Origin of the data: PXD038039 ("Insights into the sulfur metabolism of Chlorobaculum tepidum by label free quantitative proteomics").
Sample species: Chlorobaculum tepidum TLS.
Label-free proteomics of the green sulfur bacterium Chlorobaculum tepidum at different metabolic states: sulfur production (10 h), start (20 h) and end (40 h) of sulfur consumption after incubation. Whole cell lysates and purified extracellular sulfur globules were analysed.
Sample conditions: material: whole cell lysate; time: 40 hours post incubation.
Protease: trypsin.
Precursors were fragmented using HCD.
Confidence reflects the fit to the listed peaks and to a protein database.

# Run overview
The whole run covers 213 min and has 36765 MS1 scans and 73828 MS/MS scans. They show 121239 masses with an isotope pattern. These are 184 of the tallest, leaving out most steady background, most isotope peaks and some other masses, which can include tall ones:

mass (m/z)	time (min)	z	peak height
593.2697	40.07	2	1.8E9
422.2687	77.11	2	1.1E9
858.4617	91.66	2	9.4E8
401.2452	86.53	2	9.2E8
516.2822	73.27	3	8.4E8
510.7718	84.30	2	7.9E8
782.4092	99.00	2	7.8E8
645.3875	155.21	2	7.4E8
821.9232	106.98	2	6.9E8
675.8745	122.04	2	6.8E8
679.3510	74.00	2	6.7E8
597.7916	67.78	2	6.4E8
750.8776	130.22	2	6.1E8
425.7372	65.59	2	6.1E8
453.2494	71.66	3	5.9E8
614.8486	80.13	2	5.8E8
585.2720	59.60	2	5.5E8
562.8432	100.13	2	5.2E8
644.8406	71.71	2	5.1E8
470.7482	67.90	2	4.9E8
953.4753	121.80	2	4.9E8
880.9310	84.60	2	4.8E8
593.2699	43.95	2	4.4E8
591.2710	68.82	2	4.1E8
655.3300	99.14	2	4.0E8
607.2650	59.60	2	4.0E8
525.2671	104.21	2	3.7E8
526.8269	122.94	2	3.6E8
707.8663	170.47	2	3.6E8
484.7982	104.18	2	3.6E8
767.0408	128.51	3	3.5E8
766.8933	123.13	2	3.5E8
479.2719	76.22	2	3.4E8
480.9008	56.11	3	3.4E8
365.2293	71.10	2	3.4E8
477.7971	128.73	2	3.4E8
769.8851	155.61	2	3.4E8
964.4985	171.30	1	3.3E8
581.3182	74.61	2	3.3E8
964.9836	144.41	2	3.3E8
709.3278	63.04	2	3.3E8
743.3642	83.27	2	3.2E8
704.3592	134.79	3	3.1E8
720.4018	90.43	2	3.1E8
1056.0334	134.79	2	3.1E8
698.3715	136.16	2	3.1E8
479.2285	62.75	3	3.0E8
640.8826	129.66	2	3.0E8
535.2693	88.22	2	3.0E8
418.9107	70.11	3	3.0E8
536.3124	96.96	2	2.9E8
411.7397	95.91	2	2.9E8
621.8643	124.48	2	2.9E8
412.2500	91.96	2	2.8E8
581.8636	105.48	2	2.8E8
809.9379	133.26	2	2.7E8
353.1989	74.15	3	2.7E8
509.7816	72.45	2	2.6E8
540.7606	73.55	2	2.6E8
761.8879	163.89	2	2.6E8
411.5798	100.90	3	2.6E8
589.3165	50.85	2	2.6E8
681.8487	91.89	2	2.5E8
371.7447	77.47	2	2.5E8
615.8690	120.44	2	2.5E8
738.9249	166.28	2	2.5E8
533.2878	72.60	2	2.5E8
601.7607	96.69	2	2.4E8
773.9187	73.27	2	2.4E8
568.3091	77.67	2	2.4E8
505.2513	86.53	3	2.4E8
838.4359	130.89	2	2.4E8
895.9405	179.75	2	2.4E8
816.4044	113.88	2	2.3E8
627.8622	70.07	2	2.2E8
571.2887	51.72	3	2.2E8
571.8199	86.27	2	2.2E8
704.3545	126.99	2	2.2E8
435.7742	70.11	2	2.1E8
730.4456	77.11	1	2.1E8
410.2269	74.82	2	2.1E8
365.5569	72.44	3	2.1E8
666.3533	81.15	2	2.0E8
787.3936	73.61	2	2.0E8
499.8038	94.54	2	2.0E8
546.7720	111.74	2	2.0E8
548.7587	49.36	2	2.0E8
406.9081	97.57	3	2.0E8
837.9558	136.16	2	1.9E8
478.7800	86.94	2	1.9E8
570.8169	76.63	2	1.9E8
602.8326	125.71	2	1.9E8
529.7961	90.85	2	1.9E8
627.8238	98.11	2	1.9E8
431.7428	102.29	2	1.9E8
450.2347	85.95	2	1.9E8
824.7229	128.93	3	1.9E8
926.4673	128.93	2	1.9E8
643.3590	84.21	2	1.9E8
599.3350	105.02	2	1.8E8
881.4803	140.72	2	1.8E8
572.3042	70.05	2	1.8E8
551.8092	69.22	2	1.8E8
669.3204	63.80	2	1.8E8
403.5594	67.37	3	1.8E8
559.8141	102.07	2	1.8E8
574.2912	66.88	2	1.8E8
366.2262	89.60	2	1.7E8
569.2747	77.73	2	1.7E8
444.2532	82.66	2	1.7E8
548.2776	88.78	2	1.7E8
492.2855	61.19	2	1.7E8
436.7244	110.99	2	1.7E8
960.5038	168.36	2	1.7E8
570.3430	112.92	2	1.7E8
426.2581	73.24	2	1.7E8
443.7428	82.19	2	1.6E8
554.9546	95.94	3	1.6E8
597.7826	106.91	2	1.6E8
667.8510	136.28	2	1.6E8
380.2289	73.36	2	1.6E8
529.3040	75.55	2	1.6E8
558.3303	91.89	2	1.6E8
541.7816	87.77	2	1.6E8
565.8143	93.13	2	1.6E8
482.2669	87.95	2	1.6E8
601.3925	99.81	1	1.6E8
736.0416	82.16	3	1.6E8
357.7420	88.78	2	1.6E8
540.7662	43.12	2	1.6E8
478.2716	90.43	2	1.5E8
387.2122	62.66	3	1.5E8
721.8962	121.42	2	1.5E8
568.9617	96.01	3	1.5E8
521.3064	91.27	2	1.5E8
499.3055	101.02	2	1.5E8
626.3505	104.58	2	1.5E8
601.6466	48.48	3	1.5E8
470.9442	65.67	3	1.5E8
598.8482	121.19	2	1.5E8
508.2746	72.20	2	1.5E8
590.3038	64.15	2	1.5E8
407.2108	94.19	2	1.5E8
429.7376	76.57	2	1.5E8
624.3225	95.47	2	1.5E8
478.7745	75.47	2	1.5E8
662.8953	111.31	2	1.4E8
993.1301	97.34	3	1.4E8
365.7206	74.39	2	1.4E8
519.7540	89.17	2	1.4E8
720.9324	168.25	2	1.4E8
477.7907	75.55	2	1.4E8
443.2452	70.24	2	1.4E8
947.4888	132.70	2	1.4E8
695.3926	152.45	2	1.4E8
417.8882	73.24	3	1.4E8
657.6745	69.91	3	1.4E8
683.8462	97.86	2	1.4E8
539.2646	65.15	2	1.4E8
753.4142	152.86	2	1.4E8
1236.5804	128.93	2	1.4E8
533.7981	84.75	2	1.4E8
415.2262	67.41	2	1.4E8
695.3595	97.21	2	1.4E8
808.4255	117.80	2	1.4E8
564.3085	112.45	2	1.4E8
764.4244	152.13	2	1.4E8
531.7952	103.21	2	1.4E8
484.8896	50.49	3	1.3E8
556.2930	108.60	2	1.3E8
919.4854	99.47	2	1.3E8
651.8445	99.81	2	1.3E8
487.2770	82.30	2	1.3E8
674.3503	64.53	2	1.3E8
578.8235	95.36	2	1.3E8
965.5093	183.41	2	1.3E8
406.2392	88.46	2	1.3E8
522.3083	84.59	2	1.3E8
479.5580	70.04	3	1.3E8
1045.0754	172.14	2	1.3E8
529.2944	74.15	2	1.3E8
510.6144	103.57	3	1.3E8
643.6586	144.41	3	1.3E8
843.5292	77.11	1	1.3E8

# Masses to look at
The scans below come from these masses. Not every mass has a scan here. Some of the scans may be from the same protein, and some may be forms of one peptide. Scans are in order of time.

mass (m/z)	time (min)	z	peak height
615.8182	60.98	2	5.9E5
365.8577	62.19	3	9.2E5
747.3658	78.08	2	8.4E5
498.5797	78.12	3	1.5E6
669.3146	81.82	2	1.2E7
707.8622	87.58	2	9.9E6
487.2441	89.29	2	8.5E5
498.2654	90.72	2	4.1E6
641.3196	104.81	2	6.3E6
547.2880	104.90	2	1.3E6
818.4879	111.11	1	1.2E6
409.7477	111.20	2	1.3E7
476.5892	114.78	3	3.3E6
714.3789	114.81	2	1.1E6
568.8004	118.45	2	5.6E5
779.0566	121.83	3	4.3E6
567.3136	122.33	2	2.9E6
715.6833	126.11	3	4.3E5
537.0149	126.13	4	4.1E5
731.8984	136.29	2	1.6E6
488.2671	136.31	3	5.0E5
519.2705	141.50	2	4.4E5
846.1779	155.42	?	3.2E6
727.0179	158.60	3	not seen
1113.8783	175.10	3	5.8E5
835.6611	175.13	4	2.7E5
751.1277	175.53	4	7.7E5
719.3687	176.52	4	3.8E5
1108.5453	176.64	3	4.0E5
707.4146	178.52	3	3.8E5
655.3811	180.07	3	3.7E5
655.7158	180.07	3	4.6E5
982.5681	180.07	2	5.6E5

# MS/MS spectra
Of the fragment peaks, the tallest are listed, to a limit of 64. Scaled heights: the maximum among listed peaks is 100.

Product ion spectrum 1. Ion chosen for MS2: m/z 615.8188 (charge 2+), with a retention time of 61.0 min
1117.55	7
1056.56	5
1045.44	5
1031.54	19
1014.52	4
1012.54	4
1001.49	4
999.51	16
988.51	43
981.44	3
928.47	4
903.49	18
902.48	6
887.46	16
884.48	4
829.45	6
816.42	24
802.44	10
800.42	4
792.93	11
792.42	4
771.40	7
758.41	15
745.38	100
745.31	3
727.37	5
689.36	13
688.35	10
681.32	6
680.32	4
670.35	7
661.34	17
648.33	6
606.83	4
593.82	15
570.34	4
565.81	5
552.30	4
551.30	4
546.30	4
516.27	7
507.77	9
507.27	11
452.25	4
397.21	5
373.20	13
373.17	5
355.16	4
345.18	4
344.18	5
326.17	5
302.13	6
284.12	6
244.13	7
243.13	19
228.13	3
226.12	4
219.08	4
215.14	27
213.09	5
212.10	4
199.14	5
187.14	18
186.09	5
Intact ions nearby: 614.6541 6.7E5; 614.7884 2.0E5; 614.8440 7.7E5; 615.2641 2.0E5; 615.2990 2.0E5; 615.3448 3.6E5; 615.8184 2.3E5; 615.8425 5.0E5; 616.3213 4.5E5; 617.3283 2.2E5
Rank 1: IETAAPSGESLR (very high, 99%)
From: Replication restart protein PriA (priA, Q8KD67)
Fragment matches: y7 at 745.38; y10 at 988.51; a2 at 215.14; y8 at 816.42; b2 at 243.13; y9 at 887.46; y7^2 at 373.20; internal TAA at 244.13; y11 at 1117.55; y6 at 648.33; internal ETA-H2O at 284.12; internal ETA at 302.13; b4-H2O at 397.21; b3-H2O at 326.17; b3 at 344.18; internal ETAA at 373.17; internal TAA-H2O at 226.12

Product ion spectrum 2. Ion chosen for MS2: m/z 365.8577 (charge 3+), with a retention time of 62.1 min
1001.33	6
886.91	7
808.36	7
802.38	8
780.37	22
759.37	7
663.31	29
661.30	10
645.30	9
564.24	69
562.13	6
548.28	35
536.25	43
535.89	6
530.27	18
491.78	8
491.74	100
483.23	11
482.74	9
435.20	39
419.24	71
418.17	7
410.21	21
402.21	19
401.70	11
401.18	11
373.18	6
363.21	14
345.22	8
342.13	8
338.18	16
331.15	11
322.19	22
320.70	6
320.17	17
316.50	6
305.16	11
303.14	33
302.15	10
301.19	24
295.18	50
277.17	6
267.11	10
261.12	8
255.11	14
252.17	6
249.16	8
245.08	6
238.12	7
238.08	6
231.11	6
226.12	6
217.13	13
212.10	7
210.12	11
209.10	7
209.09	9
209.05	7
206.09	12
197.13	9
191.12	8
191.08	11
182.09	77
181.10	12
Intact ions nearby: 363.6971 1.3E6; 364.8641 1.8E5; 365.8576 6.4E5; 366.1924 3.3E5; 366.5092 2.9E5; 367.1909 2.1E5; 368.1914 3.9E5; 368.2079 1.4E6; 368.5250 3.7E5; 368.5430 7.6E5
Rank 1: IYRDEPFR (very high, 99%)
From: Replication restart protein PriA (priA, Q8KD67)
Fragment matches: y7^2 at 491.74; y3 at 419.24; internal YRDE at 564.24; internal YRD at 435.20; b4 at 548.28; y5 at 663.31; y2 at 322.19; y6^2 at 410.21; y3-NH3 at 402.21; b4-H2O at 530.27; b3^2 at 217.13; y2-NH3 at 305.16; internal RDE at 401.18; y6-NH3^2 at 401.70; y7-NH3^2 at 483.23; y3^2 at 210.12; y7-H2O^2 at 482.74; y5-H2O at 645.30; y6-NH3 at 802.38; internal DEP at 342.13; a2 at 249.16

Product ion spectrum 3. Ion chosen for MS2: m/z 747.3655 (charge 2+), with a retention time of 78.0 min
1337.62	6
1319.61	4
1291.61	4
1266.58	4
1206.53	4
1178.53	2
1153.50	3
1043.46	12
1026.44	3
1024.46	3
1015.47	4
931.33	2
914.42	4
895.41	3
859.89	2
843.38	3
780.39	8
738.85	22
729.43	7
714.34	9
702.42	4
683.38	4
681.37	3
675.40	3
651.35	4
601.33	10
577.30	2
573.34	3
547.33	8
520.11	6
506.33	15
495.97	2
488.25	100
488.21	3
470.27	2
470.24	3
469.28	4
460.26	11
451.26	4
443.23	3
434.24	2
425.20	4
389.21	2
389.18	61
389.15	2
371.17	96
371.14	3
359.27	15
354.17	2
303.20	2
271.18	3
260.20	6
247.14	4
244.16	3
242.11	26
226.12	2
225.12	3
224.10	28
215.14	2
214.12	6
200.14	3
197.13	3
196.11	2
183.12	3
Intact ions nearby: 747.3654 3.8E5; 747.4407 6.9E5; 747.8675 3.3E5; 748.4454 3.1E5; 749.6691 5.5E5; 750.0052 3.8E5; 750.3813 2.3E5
Rank 1: RAIEEDEAEYLR (very high, 99%)
From: Heterodisulfide reductase, subunit A (hdrA-2, Q8KD11)
Fragment matches: precursor-NH3^2 at 738.85; b9 at 1043.46; b6 at 714.34; y6 at 780.39; y11 at 1337.62; a9 at 1015.47; b8 at 914.42; b11 at 1319.61; b10 at 1206.53; y5 at 651.35; a11 at 1291.61; y3 at 451.26; y10 at 1266.58; y2-NH3 at 271.18; b7 at 843.38; b9-NH3 at 1026.44; y7 at 895.41; y9 at 1153.50; y8 at 1024.46; b4 at 470.27; a10 at 1178.53; y3-NH3 at 434.24

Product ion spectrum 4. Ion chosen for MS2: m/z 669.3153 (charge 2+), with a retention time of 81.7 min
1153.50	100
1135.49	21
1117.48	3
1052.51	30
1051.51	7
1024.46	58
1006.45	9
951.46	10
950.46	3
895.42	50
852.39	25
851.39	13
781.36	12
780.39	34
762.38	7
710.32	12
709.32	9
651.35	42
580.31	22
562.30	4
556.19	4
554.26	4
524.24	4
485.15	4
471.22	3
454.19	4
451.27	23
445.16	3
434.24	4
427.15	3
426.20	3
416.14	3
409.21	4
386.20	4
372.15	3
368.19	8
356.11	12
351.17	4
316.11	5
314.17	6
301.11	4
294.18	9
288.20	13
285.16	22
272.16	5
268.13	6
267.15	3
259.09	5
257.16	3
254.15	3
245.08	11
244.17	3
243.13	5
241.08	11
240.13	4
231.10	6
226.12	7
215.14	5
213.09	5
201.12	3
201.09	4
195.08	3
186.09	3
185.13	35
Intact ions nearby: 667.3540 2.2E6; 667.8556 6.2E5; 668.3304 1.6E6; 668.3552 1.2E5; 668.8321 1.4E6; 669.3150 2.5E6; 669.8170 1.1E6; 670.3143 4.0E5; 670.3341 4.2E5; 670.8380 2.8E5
Relative to scan 3, this peptide measures about 156.10 Da lighter. Recurring here: that scan's y3, y5, y6, y7, y8 and y9. Shifted by that mass: that scan's b4 to 314.17 (b3 here).
Rank 1: AIEEDEAEYLR (very high, 99%)
From: Heterodisulfide reductase, subunit A (hdrA-2, Q8KD11)
Fragment matches: y9 at 1153.50; y8 at 1024.46; y7 at 895.42; y5 at 651.35; b2 at 185.13; y6 at 780.39; y3 at 451.27; y4 at 580.31; y9-H2O at 1135.49; y2 at 288.20; internal ED at 245.08; internal EE-H2O at 241.08; y8-H2O at 1006.45; y6-H2O at 762.38; internal EE-CO at 231.10; b3 at 314.17; internal IE at 243.13; internal IE-CO at 215.14; internal DEA at 316.11; internal EE at 259.09; y3-NH3 at 434.24; y4-H2O at 562.30; internal EA at 201.09; internal EDEA at 445.16

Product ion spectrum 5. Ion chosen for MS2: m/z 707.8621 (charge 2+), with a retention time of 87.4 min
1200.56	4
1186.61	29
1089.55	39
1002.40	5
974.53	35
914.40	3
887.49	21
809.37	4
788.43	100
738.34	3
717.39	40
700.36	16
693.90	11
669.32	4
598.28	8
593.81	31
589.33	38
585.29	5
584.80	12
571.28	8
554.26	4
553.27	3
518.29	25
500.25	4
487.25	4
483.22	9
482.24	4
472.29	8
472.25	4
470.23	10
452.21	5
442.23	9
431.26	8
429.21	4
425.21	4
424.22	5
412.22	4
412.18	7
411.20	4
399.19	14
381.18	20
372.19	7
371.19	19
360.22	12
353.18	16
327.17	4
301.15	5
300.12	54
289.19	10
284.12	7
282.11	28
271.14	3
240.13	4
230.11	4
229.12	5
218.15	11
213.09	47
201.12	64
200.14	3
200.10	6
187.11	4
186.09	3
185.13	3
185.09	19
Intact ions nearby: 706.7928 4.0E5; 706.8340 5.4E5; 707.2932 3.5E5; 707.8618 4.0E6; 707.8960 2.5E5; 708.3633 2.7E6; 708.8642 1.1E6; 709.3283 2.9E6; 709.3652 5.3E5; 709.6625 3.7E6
Rank 1: DIPDSVAQASAAAAK (very high, 99%)
From: Heterodisulfide reductase, subunit A (hdrA-2, Q8KD11)
Fragment matches: y9 at 788.43; a2 at 201.12; internal PDS at 300.12; internal PD at 213.09; y8 at 717.39; y12 at 1089.55; y7 at 589.33; y11 at 974.53; y13^2 at 593.81; y13 at 1186.61; internal PDS-H2O at 282.11; y6 at 518.29; y10 at 887.49; internal PD-CO at 185.09; y8-NH3 at 700.36; internal PDSV at 399.19; y4 at 360.22; y13-H2O^2 at 584.80; y2 at 218.15; internal PDSVA at 470.23; y3 at 289.19; y5 at 431.26; internal PDSVAQ at 598.28; internal AQ at 200.10; internal ASAA at 301.15; b2 at 229.12; y13-NH3^2 at 585.29; b8-NH3 at 809.37; internal SV at 187.11; internal ASA at 230.11; y2-H2O at 200.14; internal AQA at 271.14

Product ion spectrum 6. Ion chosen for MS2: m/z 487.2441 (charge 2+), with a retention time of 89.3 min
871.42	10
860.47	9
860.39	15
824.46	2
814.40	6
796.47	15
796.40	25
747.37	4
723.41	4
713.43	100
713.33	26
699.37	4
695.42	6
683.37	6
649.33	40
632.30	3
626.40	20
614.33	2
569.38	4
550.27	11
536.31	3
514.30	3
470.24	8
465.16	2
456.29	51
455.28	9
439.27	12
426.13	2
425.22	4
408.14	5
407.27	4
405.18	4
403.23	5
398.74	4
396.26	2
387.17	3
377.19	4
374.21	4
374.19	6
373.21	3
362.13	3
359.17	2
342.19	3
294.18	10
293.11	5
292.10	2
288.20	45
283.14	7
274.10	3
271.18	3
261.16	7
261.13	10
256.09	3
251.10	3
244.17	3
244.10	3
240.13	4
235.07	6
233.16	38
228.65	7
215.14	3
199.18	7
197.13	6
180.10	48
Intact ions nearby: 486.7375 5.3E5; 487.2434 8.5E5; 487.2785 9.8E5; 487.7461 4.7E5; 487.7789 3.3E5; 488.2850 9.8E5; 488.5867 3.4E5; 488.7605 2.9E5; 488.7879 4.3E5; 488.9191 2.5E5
Rank 1: IFYM[Oxidation]DIR (very high, 99%)
From: Heterodisulfide reductase, subunit A (hdrA-2, Q8KD11)
Fragment matches: y2 at 288.20; y5-CH4SO at 649.33; a2 at 233.16; y5 at 713.33; y6-CH4SO at 796.40; y6 at 860.39; y4 at 550.27; b2 at 261.16; y3 at 403.23; y2-NH3 at 271.18; internal YM[Oxidation]D at 426.13
Another precursor seems to contribute: TGDYELFK, charge 2, m/z 486.74; its peaks: b3 at 274.10; y2 at 294.18; y3 at 407.27; y4 at 536.31; y5 at 699.37; y6 at 814.40; y7 at 871.42

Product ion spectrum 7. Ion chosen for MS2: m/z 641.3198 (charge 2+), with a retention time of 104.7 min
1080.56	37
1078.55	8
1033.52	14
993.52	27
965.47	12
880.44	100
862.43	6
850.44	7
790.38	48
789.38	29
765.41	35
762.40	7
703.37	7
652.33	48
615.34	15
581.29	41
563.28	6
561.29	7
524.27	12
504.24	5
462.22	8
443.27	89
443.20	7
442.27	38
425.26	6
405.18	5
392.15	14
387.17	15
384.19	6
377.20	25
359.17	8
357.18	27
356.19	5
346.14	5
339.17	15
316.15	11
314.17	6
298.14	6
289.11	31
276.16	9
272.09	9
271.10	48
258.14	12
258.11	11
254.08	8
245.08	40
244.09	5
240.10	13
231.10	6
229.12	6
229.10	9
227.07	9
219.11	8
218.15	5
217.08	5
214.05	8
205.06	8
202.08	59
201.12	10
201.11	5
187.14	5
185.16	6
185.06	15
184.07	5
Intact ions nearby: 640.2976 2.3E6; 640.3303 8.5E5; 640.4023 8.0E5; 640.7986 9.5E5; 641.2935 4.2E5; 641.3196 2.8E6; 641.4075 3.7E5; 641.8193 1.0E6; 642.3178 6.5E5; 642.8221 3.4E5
Rank 1: SNSIDLAGFTEK (very high, 99%)
From: Heterodisulfide reductase, subunit A (hdrA-2, Q8KD11)
Fragment matches: y8 at 880.44; b2 at 202.08; y6 at 652.33; b3-H2O at 271.10; y5 at 581.29; y10 at 1080.56; y7 at 765.41; b3 at 289.11; y9 at 993.52; internal DLAG at 357.18; y3 at 377.20; b2-NH3 at 185.06; y4 at 524.27; y2-H2O at 258.14; internal SID at 316.15; internal SI at 201.12; b3-NH3 at 272.09; y2 at 276.16; internal ID at 229.12; b4-H2O at 384.19; y8-H2O at 862.43; internal SID-H2O at 298.14; y5-H2O at 563.28; internal TE at 231.10; b2-H2O at 184.07
Another precursor seems to contribute: EDFVPMVDEAK, charge 2, m/z 640.30; its peaks: y2 at 218.15; b2 at 245.08; b3 at 392.15; y4 at 462.22; y5 at 561.29; y7 at 789.38

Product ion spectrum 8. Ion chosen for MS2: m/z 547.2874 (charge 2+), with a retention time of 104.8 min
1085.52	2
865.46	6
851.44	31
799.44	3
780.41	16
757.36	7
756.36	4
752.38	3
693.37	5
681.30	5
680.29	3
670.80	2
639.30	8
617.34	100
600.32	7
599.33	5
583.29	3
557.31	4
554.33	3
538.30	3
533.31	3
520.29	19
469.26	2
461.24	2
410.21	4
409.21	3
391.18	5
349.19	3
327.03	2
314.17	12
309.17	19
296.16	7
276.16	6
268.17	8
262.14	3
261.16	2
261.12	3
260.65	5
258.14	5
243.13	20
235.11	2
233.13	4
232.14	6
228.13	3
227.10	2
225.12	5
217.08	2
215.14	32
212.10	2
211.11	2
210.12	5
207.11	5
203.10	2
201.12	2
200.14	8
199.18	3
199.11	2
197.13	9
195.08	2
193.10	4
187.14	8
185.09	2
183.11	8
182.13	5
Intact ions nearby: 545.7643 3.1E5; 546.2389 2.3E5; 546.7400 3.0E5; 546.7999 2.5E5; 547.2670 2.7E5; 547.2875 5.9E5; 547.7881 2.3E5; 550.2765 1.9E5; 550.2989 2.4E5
Rank 1: ELAYPPFTR (very high, 99%)
From: Replication restart protein PriA (priA, Q8KD67)
Fragment matches: y5 at 617.34; a2 at 215.14; y7 at 851.44; b2 at 243.13; y5^2 at 309.17; y4 at 520.29; y6 at 780.41; b3 at 314.17; y5-NH3 at 600.32; b3-H2O at 296.16; y4^2 at 260.65; internal AY-CO at 207.11; b2-H2O at 225.12; y5-H2O at 599.33; internal YP-CO at 233.13; internal YP at 261.12; internal AY at 235.11
Another precursor seems to contribute: QVLITFDEK, charge 2, m/z 546.80; its peaks: b2 at 228.13; y2 at 276.16; y3 at 391.18; y5 at 639.30; y6 at 752.38; y7 at 865.46

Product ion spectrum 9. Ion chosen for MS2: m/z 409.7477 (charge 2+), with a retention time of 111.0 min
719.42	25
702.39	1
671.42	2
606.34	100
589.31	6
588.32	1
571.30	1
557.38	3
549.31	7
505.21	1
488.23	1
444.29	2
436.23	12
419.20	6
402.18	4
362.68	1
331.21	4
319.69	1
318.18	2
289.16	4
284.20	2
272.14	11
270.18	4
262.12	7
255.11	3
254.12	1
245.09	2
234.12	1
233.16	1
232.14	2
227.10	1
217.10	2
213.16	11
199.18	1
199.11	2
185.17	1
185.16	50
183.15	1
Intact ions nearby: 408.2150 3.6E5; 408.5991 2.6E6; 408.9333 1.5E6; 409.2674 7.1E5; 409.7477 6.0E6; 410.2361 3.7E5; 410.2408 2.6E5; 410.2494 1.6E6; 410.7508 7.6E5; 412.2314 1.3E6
Rank 1: VLGLFNR (very high, 99%)
From: Heterodisulfide reductase, subunit A (hdrA-2, Q8KD11)
Fragment matches: y5 at 606.34; a2 at 185.16; y6 at 719.42; y3 at 436.23; b2 at 213.16; y2-NH3 at 272.14; internal FN at 262.12; y4 at 549.31; y3-NH3 at 419.20; y5-NH3 at 589.31; b3 at 270.18; y2 at 289.16; internal GLF at 318.18; internal LGL at 284.20; internal FN-CO at 234.12; y6-NH3 at 702.39

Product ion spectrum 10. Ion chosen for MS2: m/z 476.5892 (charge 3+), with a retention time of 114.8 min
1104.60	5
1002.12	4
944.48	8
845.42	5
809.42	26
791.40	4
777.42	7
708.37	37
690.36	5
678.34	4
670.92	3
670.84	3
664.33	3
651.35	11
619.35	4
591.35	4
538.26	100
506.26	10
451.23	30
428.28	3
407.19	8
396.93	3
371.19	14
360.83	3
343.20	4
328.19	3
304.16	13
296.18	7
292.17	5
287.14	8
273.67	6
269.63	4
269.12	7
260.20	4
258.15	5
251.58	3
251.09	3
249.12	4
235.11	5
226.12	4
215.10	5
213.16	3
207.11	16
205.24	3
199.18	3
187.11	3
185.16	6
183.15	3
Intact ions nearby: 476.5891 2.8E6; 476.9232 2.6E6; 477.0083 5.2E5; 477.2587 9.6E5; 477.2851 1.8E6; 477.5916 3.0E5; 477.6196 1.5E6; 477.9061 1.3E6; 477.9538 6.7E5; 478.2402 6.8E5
Rank 1: YKDVITGLSFER (very high, 99%)
From: Heterodisulfide reductase, subunit A (hdrA-2, Q8KD11)
Fragment matches: y4 at 538.26; y6 at 708.37; y3 at 451.23; y7 at 809.42; internal SF-CO at 207.11; y2 at 304.16; y5 at 651.35; b4 at 506.26; y2-NH3 at 287.14; b3 at 407.19; b7 at 777.42; internal VI-CO at 185.16; internal GLS at 258.15; internal SF at 235.11; y6-H2O at 690.36; b2 at 292.17; internal DV at 215.10; a5 at 591.35; b5 at 619.35; y3^2 at 226.12; internal KDV at 343.20; y7-H2O at 791.40; y4^2 at 269.63; internal DVI at 328.19; internal VI at 213.16; internal DV-CO at 187.11

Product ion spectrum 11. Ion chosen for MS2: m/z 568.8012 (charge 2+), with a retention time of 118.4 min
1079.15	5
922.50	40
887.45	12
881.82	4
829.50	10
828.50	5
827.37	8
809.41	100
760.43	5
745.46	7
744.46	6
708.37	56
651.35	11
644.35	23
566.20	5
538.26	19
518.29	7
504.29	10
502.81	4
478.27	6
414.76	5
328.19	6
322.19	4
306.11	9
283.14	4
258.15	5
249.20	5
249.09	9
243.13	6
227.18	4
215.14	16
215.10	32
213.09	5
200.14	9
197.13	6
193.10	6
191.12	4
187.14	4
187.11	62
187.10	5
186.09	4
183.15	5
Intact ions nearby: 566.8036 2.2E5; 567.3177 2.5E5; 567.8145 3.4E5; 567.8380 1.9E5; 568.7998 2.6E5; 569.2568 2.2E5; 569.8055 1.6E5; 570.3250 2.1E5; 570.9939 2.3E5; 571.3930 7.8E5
Relative to scan 10, this peptide measures about 291.16 Da lighter. Recurring here: scan 10's y4, y5, y6 and y7. Shifted by that mass: scan 10's b4 to 215.10 (b2 here), b5 to 328.19 (b3 here).
Rank 1: DVITGLSFER (very high, 99%)
From: Heterodisulfide reductase, subunit A (hdrA-2, Q8KD11)
Fragment matches: y7 at 809.41; a2 at 187.11; y6 at 708.37; y8 at 922.50; b2 at 215.10; y4 at 538.26; internal IT at 215.14; y5 at 651.35; b3 at 328.19; internal IT-H2O at 197.13; internal GLS at 258.15; internal IT-CO at 187.14

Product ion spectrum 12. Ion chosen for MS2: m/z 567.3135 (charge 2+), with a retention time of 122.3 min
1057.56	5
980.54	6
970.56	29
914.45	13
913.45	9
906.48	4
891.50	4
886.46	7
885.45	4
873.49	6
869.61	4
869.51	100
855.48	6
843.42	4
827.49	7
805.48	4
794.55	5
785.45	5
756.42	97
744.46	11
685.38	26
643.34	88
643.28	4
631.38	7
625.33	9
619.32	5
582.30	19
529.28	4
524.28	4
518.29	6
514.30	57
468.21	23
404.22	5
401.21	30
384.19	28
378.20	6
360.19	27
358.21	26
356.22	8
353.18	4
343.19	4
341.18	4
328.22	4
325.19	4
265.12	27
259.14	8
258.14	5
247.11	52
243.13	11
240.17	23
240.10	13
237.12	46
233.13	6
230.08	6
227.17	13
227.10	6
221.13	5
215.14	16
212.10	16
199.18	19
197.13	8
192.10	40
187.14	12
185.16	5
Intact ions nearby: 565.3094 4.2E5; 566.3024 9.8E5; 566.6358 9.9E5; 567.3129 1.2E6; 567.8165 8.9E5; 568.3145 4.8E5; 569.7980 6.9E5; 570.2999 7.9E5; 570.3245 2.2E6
Rank 1: YTLLELPER (very high, 99%)
From: Replication restart protein PriA (priA, Q8KD67)
Fragment matches: y7 at 869.51; y6 at 756.42; y5 at 643.34; y4 at 514.30; b2-H2O at 247.11; a2 at 237.12; y3 at 401.21; y8 at 970.56; y3-NH3 at 384.19; b2 at 265.12; b3-H2O at 360.19; internal LL-CO at 199.18; internal TL at 215.14; internal LL at 227.17; internal TL-CO at 187.14; internal LE at 243.13; y5-H2O at 625.33; internal LLE at 356.22; internal TL-H2O at 197.13; internal PE at 227.10; b3 at 378.20; internal TLL at 328.22

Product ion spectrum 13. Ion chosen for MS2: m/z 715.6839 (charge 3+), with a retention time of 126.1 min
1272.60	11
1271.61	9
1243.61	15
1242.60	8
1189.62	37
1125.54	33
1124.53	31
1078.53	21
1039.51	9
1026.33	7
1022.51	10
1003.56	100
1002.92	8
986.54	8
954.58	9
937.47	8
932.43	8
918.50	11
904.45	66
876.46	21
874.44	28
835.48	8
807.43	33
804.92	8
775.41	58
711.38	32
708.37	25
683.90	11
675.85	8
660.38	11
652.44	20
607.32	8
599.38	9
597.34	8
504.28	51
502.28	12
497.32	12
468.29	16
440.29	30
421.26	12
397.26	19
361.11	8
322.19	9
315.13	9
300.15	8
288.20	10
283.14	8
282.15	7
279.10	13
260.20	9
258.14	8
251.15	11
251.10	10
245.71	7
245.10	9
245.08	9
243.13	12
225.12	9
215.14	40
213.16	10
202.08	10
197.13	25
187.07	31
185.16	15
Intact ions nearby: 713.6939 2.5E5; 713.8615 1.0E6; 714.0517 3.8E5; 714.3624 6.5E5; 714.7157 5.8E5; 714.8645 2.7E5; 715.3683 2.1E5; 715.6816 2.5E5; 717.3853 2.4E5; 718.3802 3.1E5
Rank 1: RIGIGYDEYGFYNEAHLK (very high, 99%)
From: Heterodisulfide reductase, subunit A (hdrA-2, Q8KD11)
Fragment matches: b8 at 904.45; b7 at 775.41; b10 isotope at 1125.54; y6 at 711.38; b10 at 1124.53; y7 at 874.44; y9 at 1078.53; a8 at 876.46; y3 at 397.26; y4 at 468.29; a11 at 1243.61; b5 at 497.32; b6 at 660.38; y2 at 260.20; internal NEA at 315.13; b6-NH3^2 at 322.19; b11 at 1271.61; y5 at 597.34
Another precursor seems to contribute: EIGEPVVTADVFR, charge 2, m/z 716.38; its peaks: b2 at 243.13; b3 at 300.15; y3 at 421.26; y5 at 607.32; y6 at 708.37; y7 at 807.43; y9 at 1003.56; y11 at 1189.62

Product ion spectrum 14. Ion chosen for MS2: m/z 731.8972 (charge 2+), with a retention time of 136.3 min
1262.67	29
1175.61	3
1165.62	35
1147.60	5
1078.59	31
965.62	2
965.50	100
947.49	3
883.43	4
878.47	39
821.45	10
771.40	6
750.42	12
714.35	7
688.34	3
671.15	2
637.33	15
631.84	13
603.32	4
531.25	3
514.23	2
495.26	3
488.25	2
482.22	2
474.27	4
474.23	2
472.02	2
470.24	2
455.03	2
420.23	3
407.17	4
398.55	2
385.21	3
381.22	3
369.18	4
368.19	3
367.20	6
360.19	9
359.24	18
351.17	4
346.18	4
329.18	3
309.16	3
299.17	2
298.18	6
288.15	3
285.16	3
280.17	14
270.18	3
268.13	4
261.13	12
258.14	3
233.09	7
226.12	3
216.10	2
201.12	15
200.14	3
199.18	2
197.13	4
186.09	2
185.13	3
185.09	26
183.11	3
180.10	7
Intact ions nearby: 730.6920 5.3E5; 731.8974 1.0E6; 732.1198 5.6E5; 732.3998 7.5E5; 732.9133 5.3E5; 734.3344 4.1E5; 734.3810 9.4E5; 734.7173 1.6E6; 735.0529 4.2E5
Rank 1: VTPSISGALYDAIR (very high, 99%)
From: Replication restart protein PriA (priA, Q8KD67)
Fragment matches: y9 at 965.50; y8 at 878.47; y11 at 1165.62; y10 at 1078.59; y12 at 1262.67; internal PS at 185.09; y3 at 359.24; b2 at 201.12; y5 at 637.33; b3-H2O at 280.17; y12^2 at 631.84; y6 at 750.42; y7 at 821.45; b3 at 298.18; b4-H2O at 367.20; y11-H2O at 1147.60; y4 at 474.27; a3 at 270.18; internal SIS at 288.15; y9-H2O at 947.49; b4 at 385.21; internal ISGA at 329.18; b2-H2O at 183.11; internal AL at 185.13; internal ISG at 258.14; internal SGA at 216.10

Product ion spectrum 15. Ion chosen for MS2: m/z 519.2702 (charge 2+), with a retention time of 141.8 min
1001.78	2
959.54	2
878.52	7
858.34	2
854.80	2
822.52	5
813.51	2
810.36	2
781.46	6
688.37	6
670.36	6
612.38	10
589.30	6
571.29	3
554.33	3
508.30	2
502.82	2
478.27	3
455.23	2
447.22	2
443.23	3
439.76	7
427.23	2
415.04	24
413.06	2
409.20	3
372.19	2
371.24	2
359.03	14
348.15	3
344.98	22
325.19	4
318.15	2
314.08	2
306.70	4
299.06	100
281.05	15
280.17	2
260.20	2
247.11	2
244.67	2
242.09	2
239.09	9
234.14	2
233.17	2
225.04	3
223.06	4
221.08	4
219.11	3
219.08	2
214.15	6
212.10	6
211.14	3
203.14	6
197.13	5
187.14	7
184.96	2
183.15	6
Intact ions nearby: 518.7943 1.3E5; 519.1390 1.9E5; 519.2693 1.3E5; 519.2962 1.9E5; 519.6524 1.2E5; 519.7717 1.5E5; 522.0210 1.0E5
Rank 1: QIFAEVM[Oxidation]AL (moderate, 75%); else something else (very low, 25%)
From: Heterodisulfide reductase, subunit A (hdrA-2, Q8KD11), if the peptide is right
Fragment matches: b5 at 589.30; y2 at 203.14; b6 at 688.37; a2 at 214.15; b6-H2O at 670.36; b4-NH3 at 443.23; b5-H2O at 571.29; b3-NH3 at 372.19

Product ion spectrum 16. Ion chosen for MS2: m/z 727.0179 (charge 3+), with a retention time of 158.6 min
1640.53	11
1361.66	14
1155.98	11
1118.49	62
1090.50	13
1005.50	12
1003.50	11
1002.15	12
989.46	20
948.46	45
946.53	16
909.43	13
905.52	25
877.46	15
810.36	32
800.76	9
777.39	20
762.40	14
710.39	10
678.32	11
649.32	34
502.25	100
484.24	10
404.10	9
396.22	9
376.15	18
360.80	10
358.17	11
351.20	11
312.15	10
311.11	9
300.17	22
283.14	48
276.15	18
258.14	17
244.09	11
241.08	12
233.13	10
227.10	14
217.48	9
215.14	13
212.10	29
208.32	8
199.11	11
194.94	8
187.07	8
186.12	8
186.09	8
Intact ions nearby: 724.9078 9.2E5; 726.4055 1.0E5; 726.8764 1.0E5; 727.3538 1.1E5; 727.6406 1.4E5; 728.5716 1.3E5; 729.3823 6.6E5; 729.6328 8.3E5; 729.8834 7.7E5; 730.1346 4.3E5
Rank 1: SSGTERIEEELGELFPEEK (high, 90%)
From: Replication restart protein PriA (priA, Q8KD67)
Fragment matches: y4 at 502.25; b10 at 1118.49; y8 at 948.46; y5 at 649.32; b9 at 989.46; y2 at 276.15; y2-H2O at 258.14; y6 at 762.40; a10 at 1090.50; y4-H2O at 484.24

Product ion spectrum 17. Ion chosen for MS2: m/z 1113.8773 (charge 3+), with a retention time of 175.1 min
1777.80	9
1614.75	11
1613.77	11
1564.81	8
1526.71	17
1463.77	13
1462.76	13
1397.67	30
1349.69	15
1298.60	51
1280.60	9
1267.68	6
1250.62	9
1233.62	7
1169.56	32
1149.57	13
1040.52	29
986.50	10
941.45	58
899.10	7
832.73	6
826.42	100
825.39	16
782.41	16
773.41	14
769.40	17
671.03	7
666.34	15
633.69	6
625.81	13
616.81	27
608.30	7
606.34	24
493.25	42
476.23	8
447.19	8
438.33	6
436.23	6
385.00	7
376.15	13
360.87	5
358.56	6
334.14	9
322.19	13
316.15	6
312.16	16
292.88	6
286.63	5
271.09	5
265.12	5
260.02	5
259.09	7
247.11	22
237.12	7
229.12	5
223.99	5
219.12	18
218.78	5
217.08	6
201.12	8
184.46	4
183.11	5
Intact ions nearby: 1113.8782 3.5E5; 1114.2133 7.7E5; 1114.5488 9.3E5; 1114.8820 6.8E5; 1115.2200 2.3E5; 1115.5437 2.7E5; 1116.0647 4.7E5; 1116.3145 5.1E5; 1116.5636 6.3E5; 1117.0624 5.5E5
Rank 1: M[Oxidation]VEAIQHPNITVLTYSEVEEVDGYIGNFR (very high, 99%)
From: Heterodisulfide reductase, subunit A (hdrA-2, Q8KD11)
Fragment matches: y7 at 826.42; y8 at 941.45; y11 at 1298.60; y4 at 493.25; y10 at 1169.56; y12 at 1397.67; y9 at 1040.52; b11-H2O^2 at 616.81; y5 at 606.34; b2 at 247.11; a2 at 219.12; y13 at 1526.71; y6 at 769.40; b7 at 825.39; b3-CH4SO at 312.16; b14^2 at 782.41; b12-H2O^2 at 666.34; b12 at 1349.69; b14-H2O^2 at 773.41; b11^2 at 625.81; b13 isotope at 1463.77; b3 at 376.15; y2 at 322.19; b10 at 1149.57; b13 at 1462.76; b11 at 1250.62; y11-H2O at 1280.60; b4 at 447.19; internal TV at 201.12; y4-NH3 at 476.23; internal EE at 259.09; internal TY-CO at 237.12; internal SE at 217.08; internal SEV at 316.15; y3 at 436.23; internal TY at 265.12; b2-CH4SO at 183.11; internal VE at 229.12

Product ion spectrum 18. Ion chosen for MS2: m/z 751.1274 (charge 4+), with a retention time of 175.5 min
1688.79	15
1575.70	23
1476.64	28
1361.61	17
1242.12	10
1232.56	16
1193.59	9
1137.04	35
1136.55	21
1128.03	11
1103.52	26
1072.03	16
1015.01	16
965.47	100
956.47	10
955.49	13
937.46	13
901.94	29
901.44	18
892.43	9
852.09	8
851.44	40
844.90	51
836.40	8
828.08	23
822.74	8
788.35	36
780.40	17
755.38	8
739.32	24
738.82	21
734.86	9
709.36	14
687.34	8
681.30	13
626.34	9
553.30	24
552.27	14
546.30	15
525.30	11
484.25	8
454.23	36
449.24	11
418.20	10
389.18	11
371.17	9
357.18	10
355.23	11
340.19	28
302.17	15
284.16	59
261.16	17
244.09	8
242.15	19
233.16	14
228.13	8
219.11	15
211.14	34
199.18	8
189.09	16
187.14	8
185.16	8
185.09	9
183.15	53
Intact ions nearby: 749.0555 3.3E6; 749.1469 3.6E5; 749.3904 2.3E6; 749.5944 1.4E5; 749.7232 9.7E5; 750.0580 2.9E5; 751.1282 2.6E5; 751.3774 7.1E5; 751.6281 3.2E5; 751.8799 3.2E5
Rank 1: STIFAPLENVGAIIVDEEHDAAYKQDR (very high, 99%)
From: Replication restart protein PriA (priA, Q8KD67)
Fragment matches: y17^2 at 965.47; b3-H2O at 284.16; internal PL-CO at 183.15; y14^2 at 844.90; y7 at 851.44; y13^2 at 788.35; internal PLEN at 454.23; y20^2 isotope at 1137.04; internal PL at 211.14; y15^2 isotope at 901.94; internal PLE at 340.19; y12 at 1476.64; y9 at 1103.52; internal PLENV at 553.30; y12^2 isotope at 739.32; y22^3 at 828.08; y13 at 1575.70; y12^2 at 738.82; y20^2 at 1136.55; internal GAI at 242.15; y15^2 at 901.44; y11 at 1361.61; y6 at 780.40; internal IF at 261.16; b2 at 189.09; y19^2 at 1072.03; y18^2 at 1015.01; y10 at 1232.56; y4 at 546.30; b3 at 302.17; internal FA at 219.11; y14 at 1688.79; internal IF-CO at 233.16; y9^2 at 552.27; y5 at 709.36; b9-H2O at 955.49; y11^2 at 681.30; b4 at 449.24; y20-NH3^2 at 1128.03; internal GAII at 355.23; internal LEN at 357.18; b9-NH3 at 956.47; y3 at 418.20; y15-H2O^2 at 892.43; internal VGA at 228.13; internal EN at 244.09

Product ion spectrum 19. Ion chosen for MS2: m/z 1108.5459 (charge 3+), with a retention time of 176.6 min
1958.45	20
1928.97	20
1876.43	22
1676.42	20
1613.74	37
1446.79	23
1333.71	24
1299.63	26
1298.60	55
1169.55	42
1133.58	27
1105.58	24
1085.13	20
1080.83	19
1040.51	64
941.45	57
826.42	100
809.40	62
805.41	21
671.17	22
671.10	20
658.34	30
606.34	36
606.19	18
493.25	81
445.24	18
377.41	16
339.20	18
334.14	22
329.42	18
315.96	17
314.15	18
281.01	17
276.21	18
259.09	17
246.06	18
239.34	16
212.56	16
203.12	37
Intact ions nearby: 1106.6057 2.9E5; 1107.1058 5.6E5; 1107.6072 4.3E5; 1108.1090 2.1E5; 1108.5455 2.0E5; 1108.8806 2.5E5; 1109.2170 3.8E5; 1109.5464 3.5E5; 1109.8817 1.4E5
Against scan 17, this peptide measures about 15.99 Da lighter. Shared peaks include scan 17's y4, y5, y7, y8, y9, y10 and y11. Moved by the same mass: scan 17's b7 to 809.40, b10 to 1133.58, b12 to 1333.71, b13 to 1446.79.
Rank 1: MVEAIQHPNITVLTYSEVEEVDGYIGNFR (high, 90%)
From: Heterodisulfide reductase, subunit A (hdrA-2, Q8KD11)
Fragment matches: y7 at 826.42; y4 at 493.25; y9 at 1040.51; b7 at 809.40; y8 at 941.45; y11 at 1298.60; y10 at 1169.55; y14 at 1613.74; a2 at 203.12; y5 at 606.34; b12-H2O^2 at 658.34; b10 at 1133.58; b12 at 1333.71; a10 at 1105.58; b13 at 1446.79; internal EE at 259.09

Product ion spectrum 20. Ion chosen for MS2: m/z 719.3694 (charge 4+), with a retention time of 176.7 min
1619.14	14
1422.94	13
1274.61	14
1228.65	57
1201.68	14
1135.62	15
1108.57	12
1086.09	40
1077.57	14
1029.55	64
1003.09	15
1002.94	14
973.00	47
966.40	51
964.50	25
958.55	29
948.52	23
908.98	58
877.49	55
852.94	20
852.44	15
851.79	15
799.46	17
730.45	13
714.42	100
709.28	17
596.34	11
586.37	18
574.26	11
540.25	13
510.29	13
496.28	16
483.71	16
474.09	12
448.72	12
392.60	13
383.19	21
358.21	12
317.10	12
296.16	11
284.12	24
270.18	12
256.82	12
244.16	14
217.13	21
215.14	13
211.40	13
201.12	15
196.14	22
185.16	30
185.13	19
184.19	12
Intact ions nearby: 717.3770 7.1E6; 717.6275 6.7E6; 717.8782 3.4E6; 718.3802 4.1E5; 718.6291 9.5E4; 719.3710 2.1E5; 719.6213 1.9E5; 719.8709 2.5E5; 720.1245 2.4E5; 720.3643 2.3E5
Rank 1: SSM[Oxidation]PGEVLLQLYNRDNELFQHVIR (high, 90%)
From: Replication restart protein PriA (priA, Q8KD67)
Fragment matches: y16^2 at 1029.55; y14^2 at 908.98; y20^2 at 1228.65; y15^2 at 973.00; y17^2 at 1086.09; y15-NH3^2 at 964.50; internal PGE at 284.12; internal PGEV at 383.19; y13^2 isotope at 852.94; y6 at 799.46; internal PGEVL at 496.28; y13^2 at 852.44; y21^3 at 851.79; y18^2 at 1135.62; y17-NH3^2 at 1077.57
Another precursor seems to contribute: FGEM[Oxidation]EVWALEAYGAANILR, charge 3, m/z 719.36; its peaks: y5 at 586.37; b6 at 709.28; y7 at 714.42; y8 at 877.49; y9 at 948.52; b8 at 966.40

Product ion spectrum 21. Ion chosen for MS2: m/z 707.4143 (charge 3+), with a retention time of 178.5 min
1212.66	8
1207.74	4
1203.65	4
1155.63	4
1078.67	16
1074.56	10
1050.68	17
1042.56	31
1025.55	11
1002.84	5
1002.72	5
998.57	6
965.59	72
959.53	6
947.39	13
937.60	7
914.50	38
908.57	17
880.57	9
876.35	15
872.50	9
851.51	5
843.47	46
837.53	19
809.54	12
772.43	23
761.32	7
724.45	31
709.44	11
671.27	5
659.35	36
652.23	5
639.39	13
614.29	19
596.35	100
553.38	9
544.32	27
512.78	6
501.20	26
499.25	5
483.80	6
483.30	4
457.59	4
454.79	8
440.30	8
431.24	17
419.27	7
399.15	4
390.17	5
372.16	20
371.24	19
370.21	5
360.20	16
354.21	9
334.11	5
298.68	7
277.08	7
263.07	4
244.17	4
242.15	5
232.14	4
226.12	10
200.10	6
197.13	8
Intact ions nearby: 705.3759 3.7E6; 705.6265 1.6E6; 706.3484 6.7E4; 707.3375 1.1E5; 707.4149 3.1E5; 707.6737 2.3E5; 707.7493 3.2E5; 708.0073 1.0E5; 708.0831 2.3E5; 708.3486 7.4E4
Rank 1: RALVIGGGIAGIQAALDIAGAGR (very high, 99%)
From: Heterodisulfide reductase, subunit A (hdrA-2, Q8KD11)
Fragment matches: b11 at 965.59; y9 at 843.47; y10 at 914.50; y7 at 659.35; y11 at 1042.56; b8 at 724.45; y6 at 544.32; y8 at 772.43; b9 at 837.53; b10 at 908.57; y5 at 431.24; a12 at 1050.68; y4 at 360.20; b12 at 1078.67; b14^2 at 639.39; a9 at 809.54; y11-NH3 at 1025.55; b19-NH3^2 at 872.50; b8-NH3^2 at 354.21; b5 at 553.38; a10 at 880.57; b4 at 440.30; y13 at 1212.66; b10^2 at 454.79; a11 at 937.60; b9^2 at 419.27; y11-H2O^2 at 512.78; internal QA at 200.10; internal IQ at 242.15; internal AGIQ at 370.21; b11^2 at 483.30; y2 at 232.14

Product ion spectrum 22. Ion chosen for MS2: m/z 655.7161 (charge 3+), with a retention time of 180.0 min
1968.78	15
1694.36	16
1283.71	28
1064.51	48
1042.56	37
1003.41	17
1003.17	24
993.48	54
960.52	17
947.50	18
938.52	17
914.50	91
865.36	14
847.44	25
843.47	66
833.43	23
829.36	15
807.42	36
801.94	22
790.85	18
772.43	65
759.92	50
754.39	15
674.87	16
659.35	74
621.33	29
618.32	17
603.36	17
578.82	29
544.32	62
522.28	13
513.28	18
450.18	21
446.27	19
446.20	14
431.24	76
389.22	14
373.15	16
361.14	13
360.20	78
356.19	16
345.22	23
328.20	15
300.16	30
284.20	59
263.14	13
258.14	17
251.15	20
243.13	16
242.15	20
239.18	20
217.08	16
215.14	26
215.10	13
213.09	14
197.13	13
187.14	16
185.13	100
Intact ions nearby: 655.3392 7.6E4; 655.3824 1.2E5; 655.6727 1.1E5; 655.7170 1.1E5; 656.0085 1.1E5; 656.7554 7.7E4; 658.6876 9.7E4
Rank 1: ALVIGGGIAGIQAALDIAGAGR via the M+1 peak (very high, 99%)
From: Heterodisulfide reductase, subunit A (hdrA-2, Q8KD11)
Fragment matches: b2 at 185.13; y10 at 914.50; y4 at 360.20; y5 at 431.24; y7 at 659.35; y9 at 843.47; y8 at 772.43; y6 at 544.32; b3 at 284.20; y11 at 1042.56; internal ALD at 300.16; y14 at 1283.71; internal IQ at 242.15

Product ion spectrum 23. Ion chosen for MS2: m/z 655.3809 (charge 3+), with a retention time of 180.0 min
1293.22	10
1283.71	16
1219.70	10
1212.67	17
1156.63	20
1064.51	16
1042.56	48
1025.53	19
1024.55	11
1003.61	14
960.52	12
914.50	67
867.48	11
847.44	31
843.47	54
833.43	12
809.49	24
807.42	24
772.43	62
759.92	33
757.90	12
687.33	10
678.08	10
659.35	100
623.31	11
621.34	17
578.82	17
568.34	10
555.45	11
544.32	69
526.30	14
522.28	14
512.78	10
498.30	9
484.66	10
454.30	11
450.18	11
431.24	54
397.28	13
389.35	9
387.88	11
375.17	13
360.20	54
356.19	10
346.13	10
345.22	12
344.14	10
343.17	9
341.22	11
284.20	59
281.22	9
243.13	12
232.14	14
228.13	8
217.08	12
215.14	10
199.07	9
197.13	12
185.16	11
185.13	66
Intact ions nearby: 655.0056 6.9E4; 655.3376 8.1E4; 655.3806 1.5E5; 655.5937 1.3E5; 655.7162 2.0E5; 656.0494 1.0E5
Compared with scan 21, this peptide measures about 156.10 Da lighter. The peaks in common include scan 21's y5, y6, y7, y8, y9, y10, y11 and y13. Moved by the same mass: that scan's b4 to 284.20 (b3 here), b5 to 397.28 (b4 here), b11 to 809.49 (b10 here).
Rank 1: ALVIGGGIAGIQAALDIAGAGR (very high, 99%)
From: Heterodisulfide reductase, subunit A (hdrA-2, Q8KD11)
Fragment matches: y7 at 659.35; y6 at 544.32; y10 at 914.50; b2 at 185.13; y8 at 772.43; b3 at 284.20; y9 at 843.47; y5 at 431.24; y4 at 360.20; y11 at 1042.56; b10 at 809.49; y11-NH3 at 1025.53; y13 at 1212.67; y14 at 1283.71; y2 at 232.14; b4 at 397.28; b5 at 454.30; y11-H2O at 1024.55; y11-H2O^2 at 512.78; y4-NH3 at 343.17; internal IGG at 228.13

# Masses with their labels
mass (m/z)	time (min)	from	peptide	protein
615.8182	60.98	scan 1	IETAAPSGESLR	priA
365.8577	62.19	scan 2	IYRDEPFR	priA
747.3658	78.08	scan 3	RAIEEDEAEYLR	hdrA-2
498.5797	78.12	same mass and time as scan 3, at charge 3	RAIEEDEAEYLR	hdrA-2
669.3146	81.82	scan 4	AIEEDEAEYLR	hdrA-2
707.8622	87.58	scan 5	DIPDSVAQASAAAAK	hdrA-2
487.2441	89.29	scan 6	IFYM[Oxidation]DIR	hdrA-2
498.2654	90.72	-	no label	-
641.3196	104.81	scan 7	SNSIDLAGFTEK	hdrA-2
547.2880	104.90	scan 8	ELAYPPFTR	priA
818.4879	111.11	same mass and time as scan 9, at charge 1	VLGLFNR	hdrA-2
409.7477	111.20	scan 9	VLGLFNR	hdrA-2
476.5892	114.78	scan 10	YKDVITGLSFER	hdrA-2
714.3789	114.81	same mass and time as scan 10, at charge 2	YKDVITGLSFER	hdrA-2
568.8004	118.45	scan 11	DVITGLSFER	hdrA-2
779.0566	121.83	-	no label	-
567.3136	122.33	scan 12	YTLLELPER	priA
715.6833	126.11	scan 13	RIGIGYDEYGFYNEAHLK	hdrA-2
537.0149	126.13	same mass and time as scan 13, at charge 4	RIGIGYDEYGFYNEAHLK	hdrA-2
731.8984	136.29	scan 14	VTPSISGALYDAIR	priA
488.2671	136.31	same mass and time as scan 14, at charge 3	VTPSISGALYDAIR	priA
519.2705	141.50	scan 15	QIFAEVM[Oxidation]AL (uncertain)	hdrA-2, if the peptide is right
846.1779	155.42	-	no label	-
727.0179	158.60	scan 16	SSGTERIEEELGELFPEEK	priA
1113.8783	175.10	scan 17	M[Oxidation]VEAIQHPNITVLTYSEVEEVDGYIGNFR	hdrA-2
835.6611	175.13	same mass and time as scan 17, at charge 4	M[Oxidation]VEAIQHPNITVLTYSEVEEVDGYIGNFR	hdrA-2
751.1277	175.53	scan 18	STIFAPLENVGAIIVDEEHDAAYKQDR	priA
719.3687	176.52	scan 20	SSM[Oxidation]PGEVLLQLYNRDNELFQHVIR	priA
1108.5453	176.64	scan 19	MVEAIQHPNITVLTYSEVEEVDGYIGNFR	hdrA-2
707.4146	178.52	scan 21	RALVIGGGIAGIQAALDIAGAGR	hdrA-2
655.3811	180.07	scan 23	ALVIGGGIAGIQAALDIAGAGR	hdrA-2
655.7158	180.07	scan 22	ALVIGGGIAGIQAALDIAGAGR via the M+1 peak	hdrA-2
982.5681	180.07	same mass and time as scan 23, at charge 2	ALVIGGGIAGIQAALDIAGAGR	hdrA-2

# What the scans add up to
- Scans 1, 2, 8, 12, 14, 16, 18 and 20: 8 peptides of Replication restart protein PriA (priA, Q8KD67). These scans cover residues 12-19, 253-264, 383-409, 450-458, 478-491, 567-585, 667-690 and 706-714 of its 811 residues.
- Scans 3, 4, 5, 6, 7, 9, 10, 11, 13, 17, 19, 21, 22 and 23: 12 peptides of Heterodisulfide reductase, subunit A (hdrA-2, Q8KD11). These scans cover residues 153-175, 211-239, 361-372, 440-446, 458-469, 520-537, 559-580 and 648-659 of its 668 residues. Scan 15 may belong here too.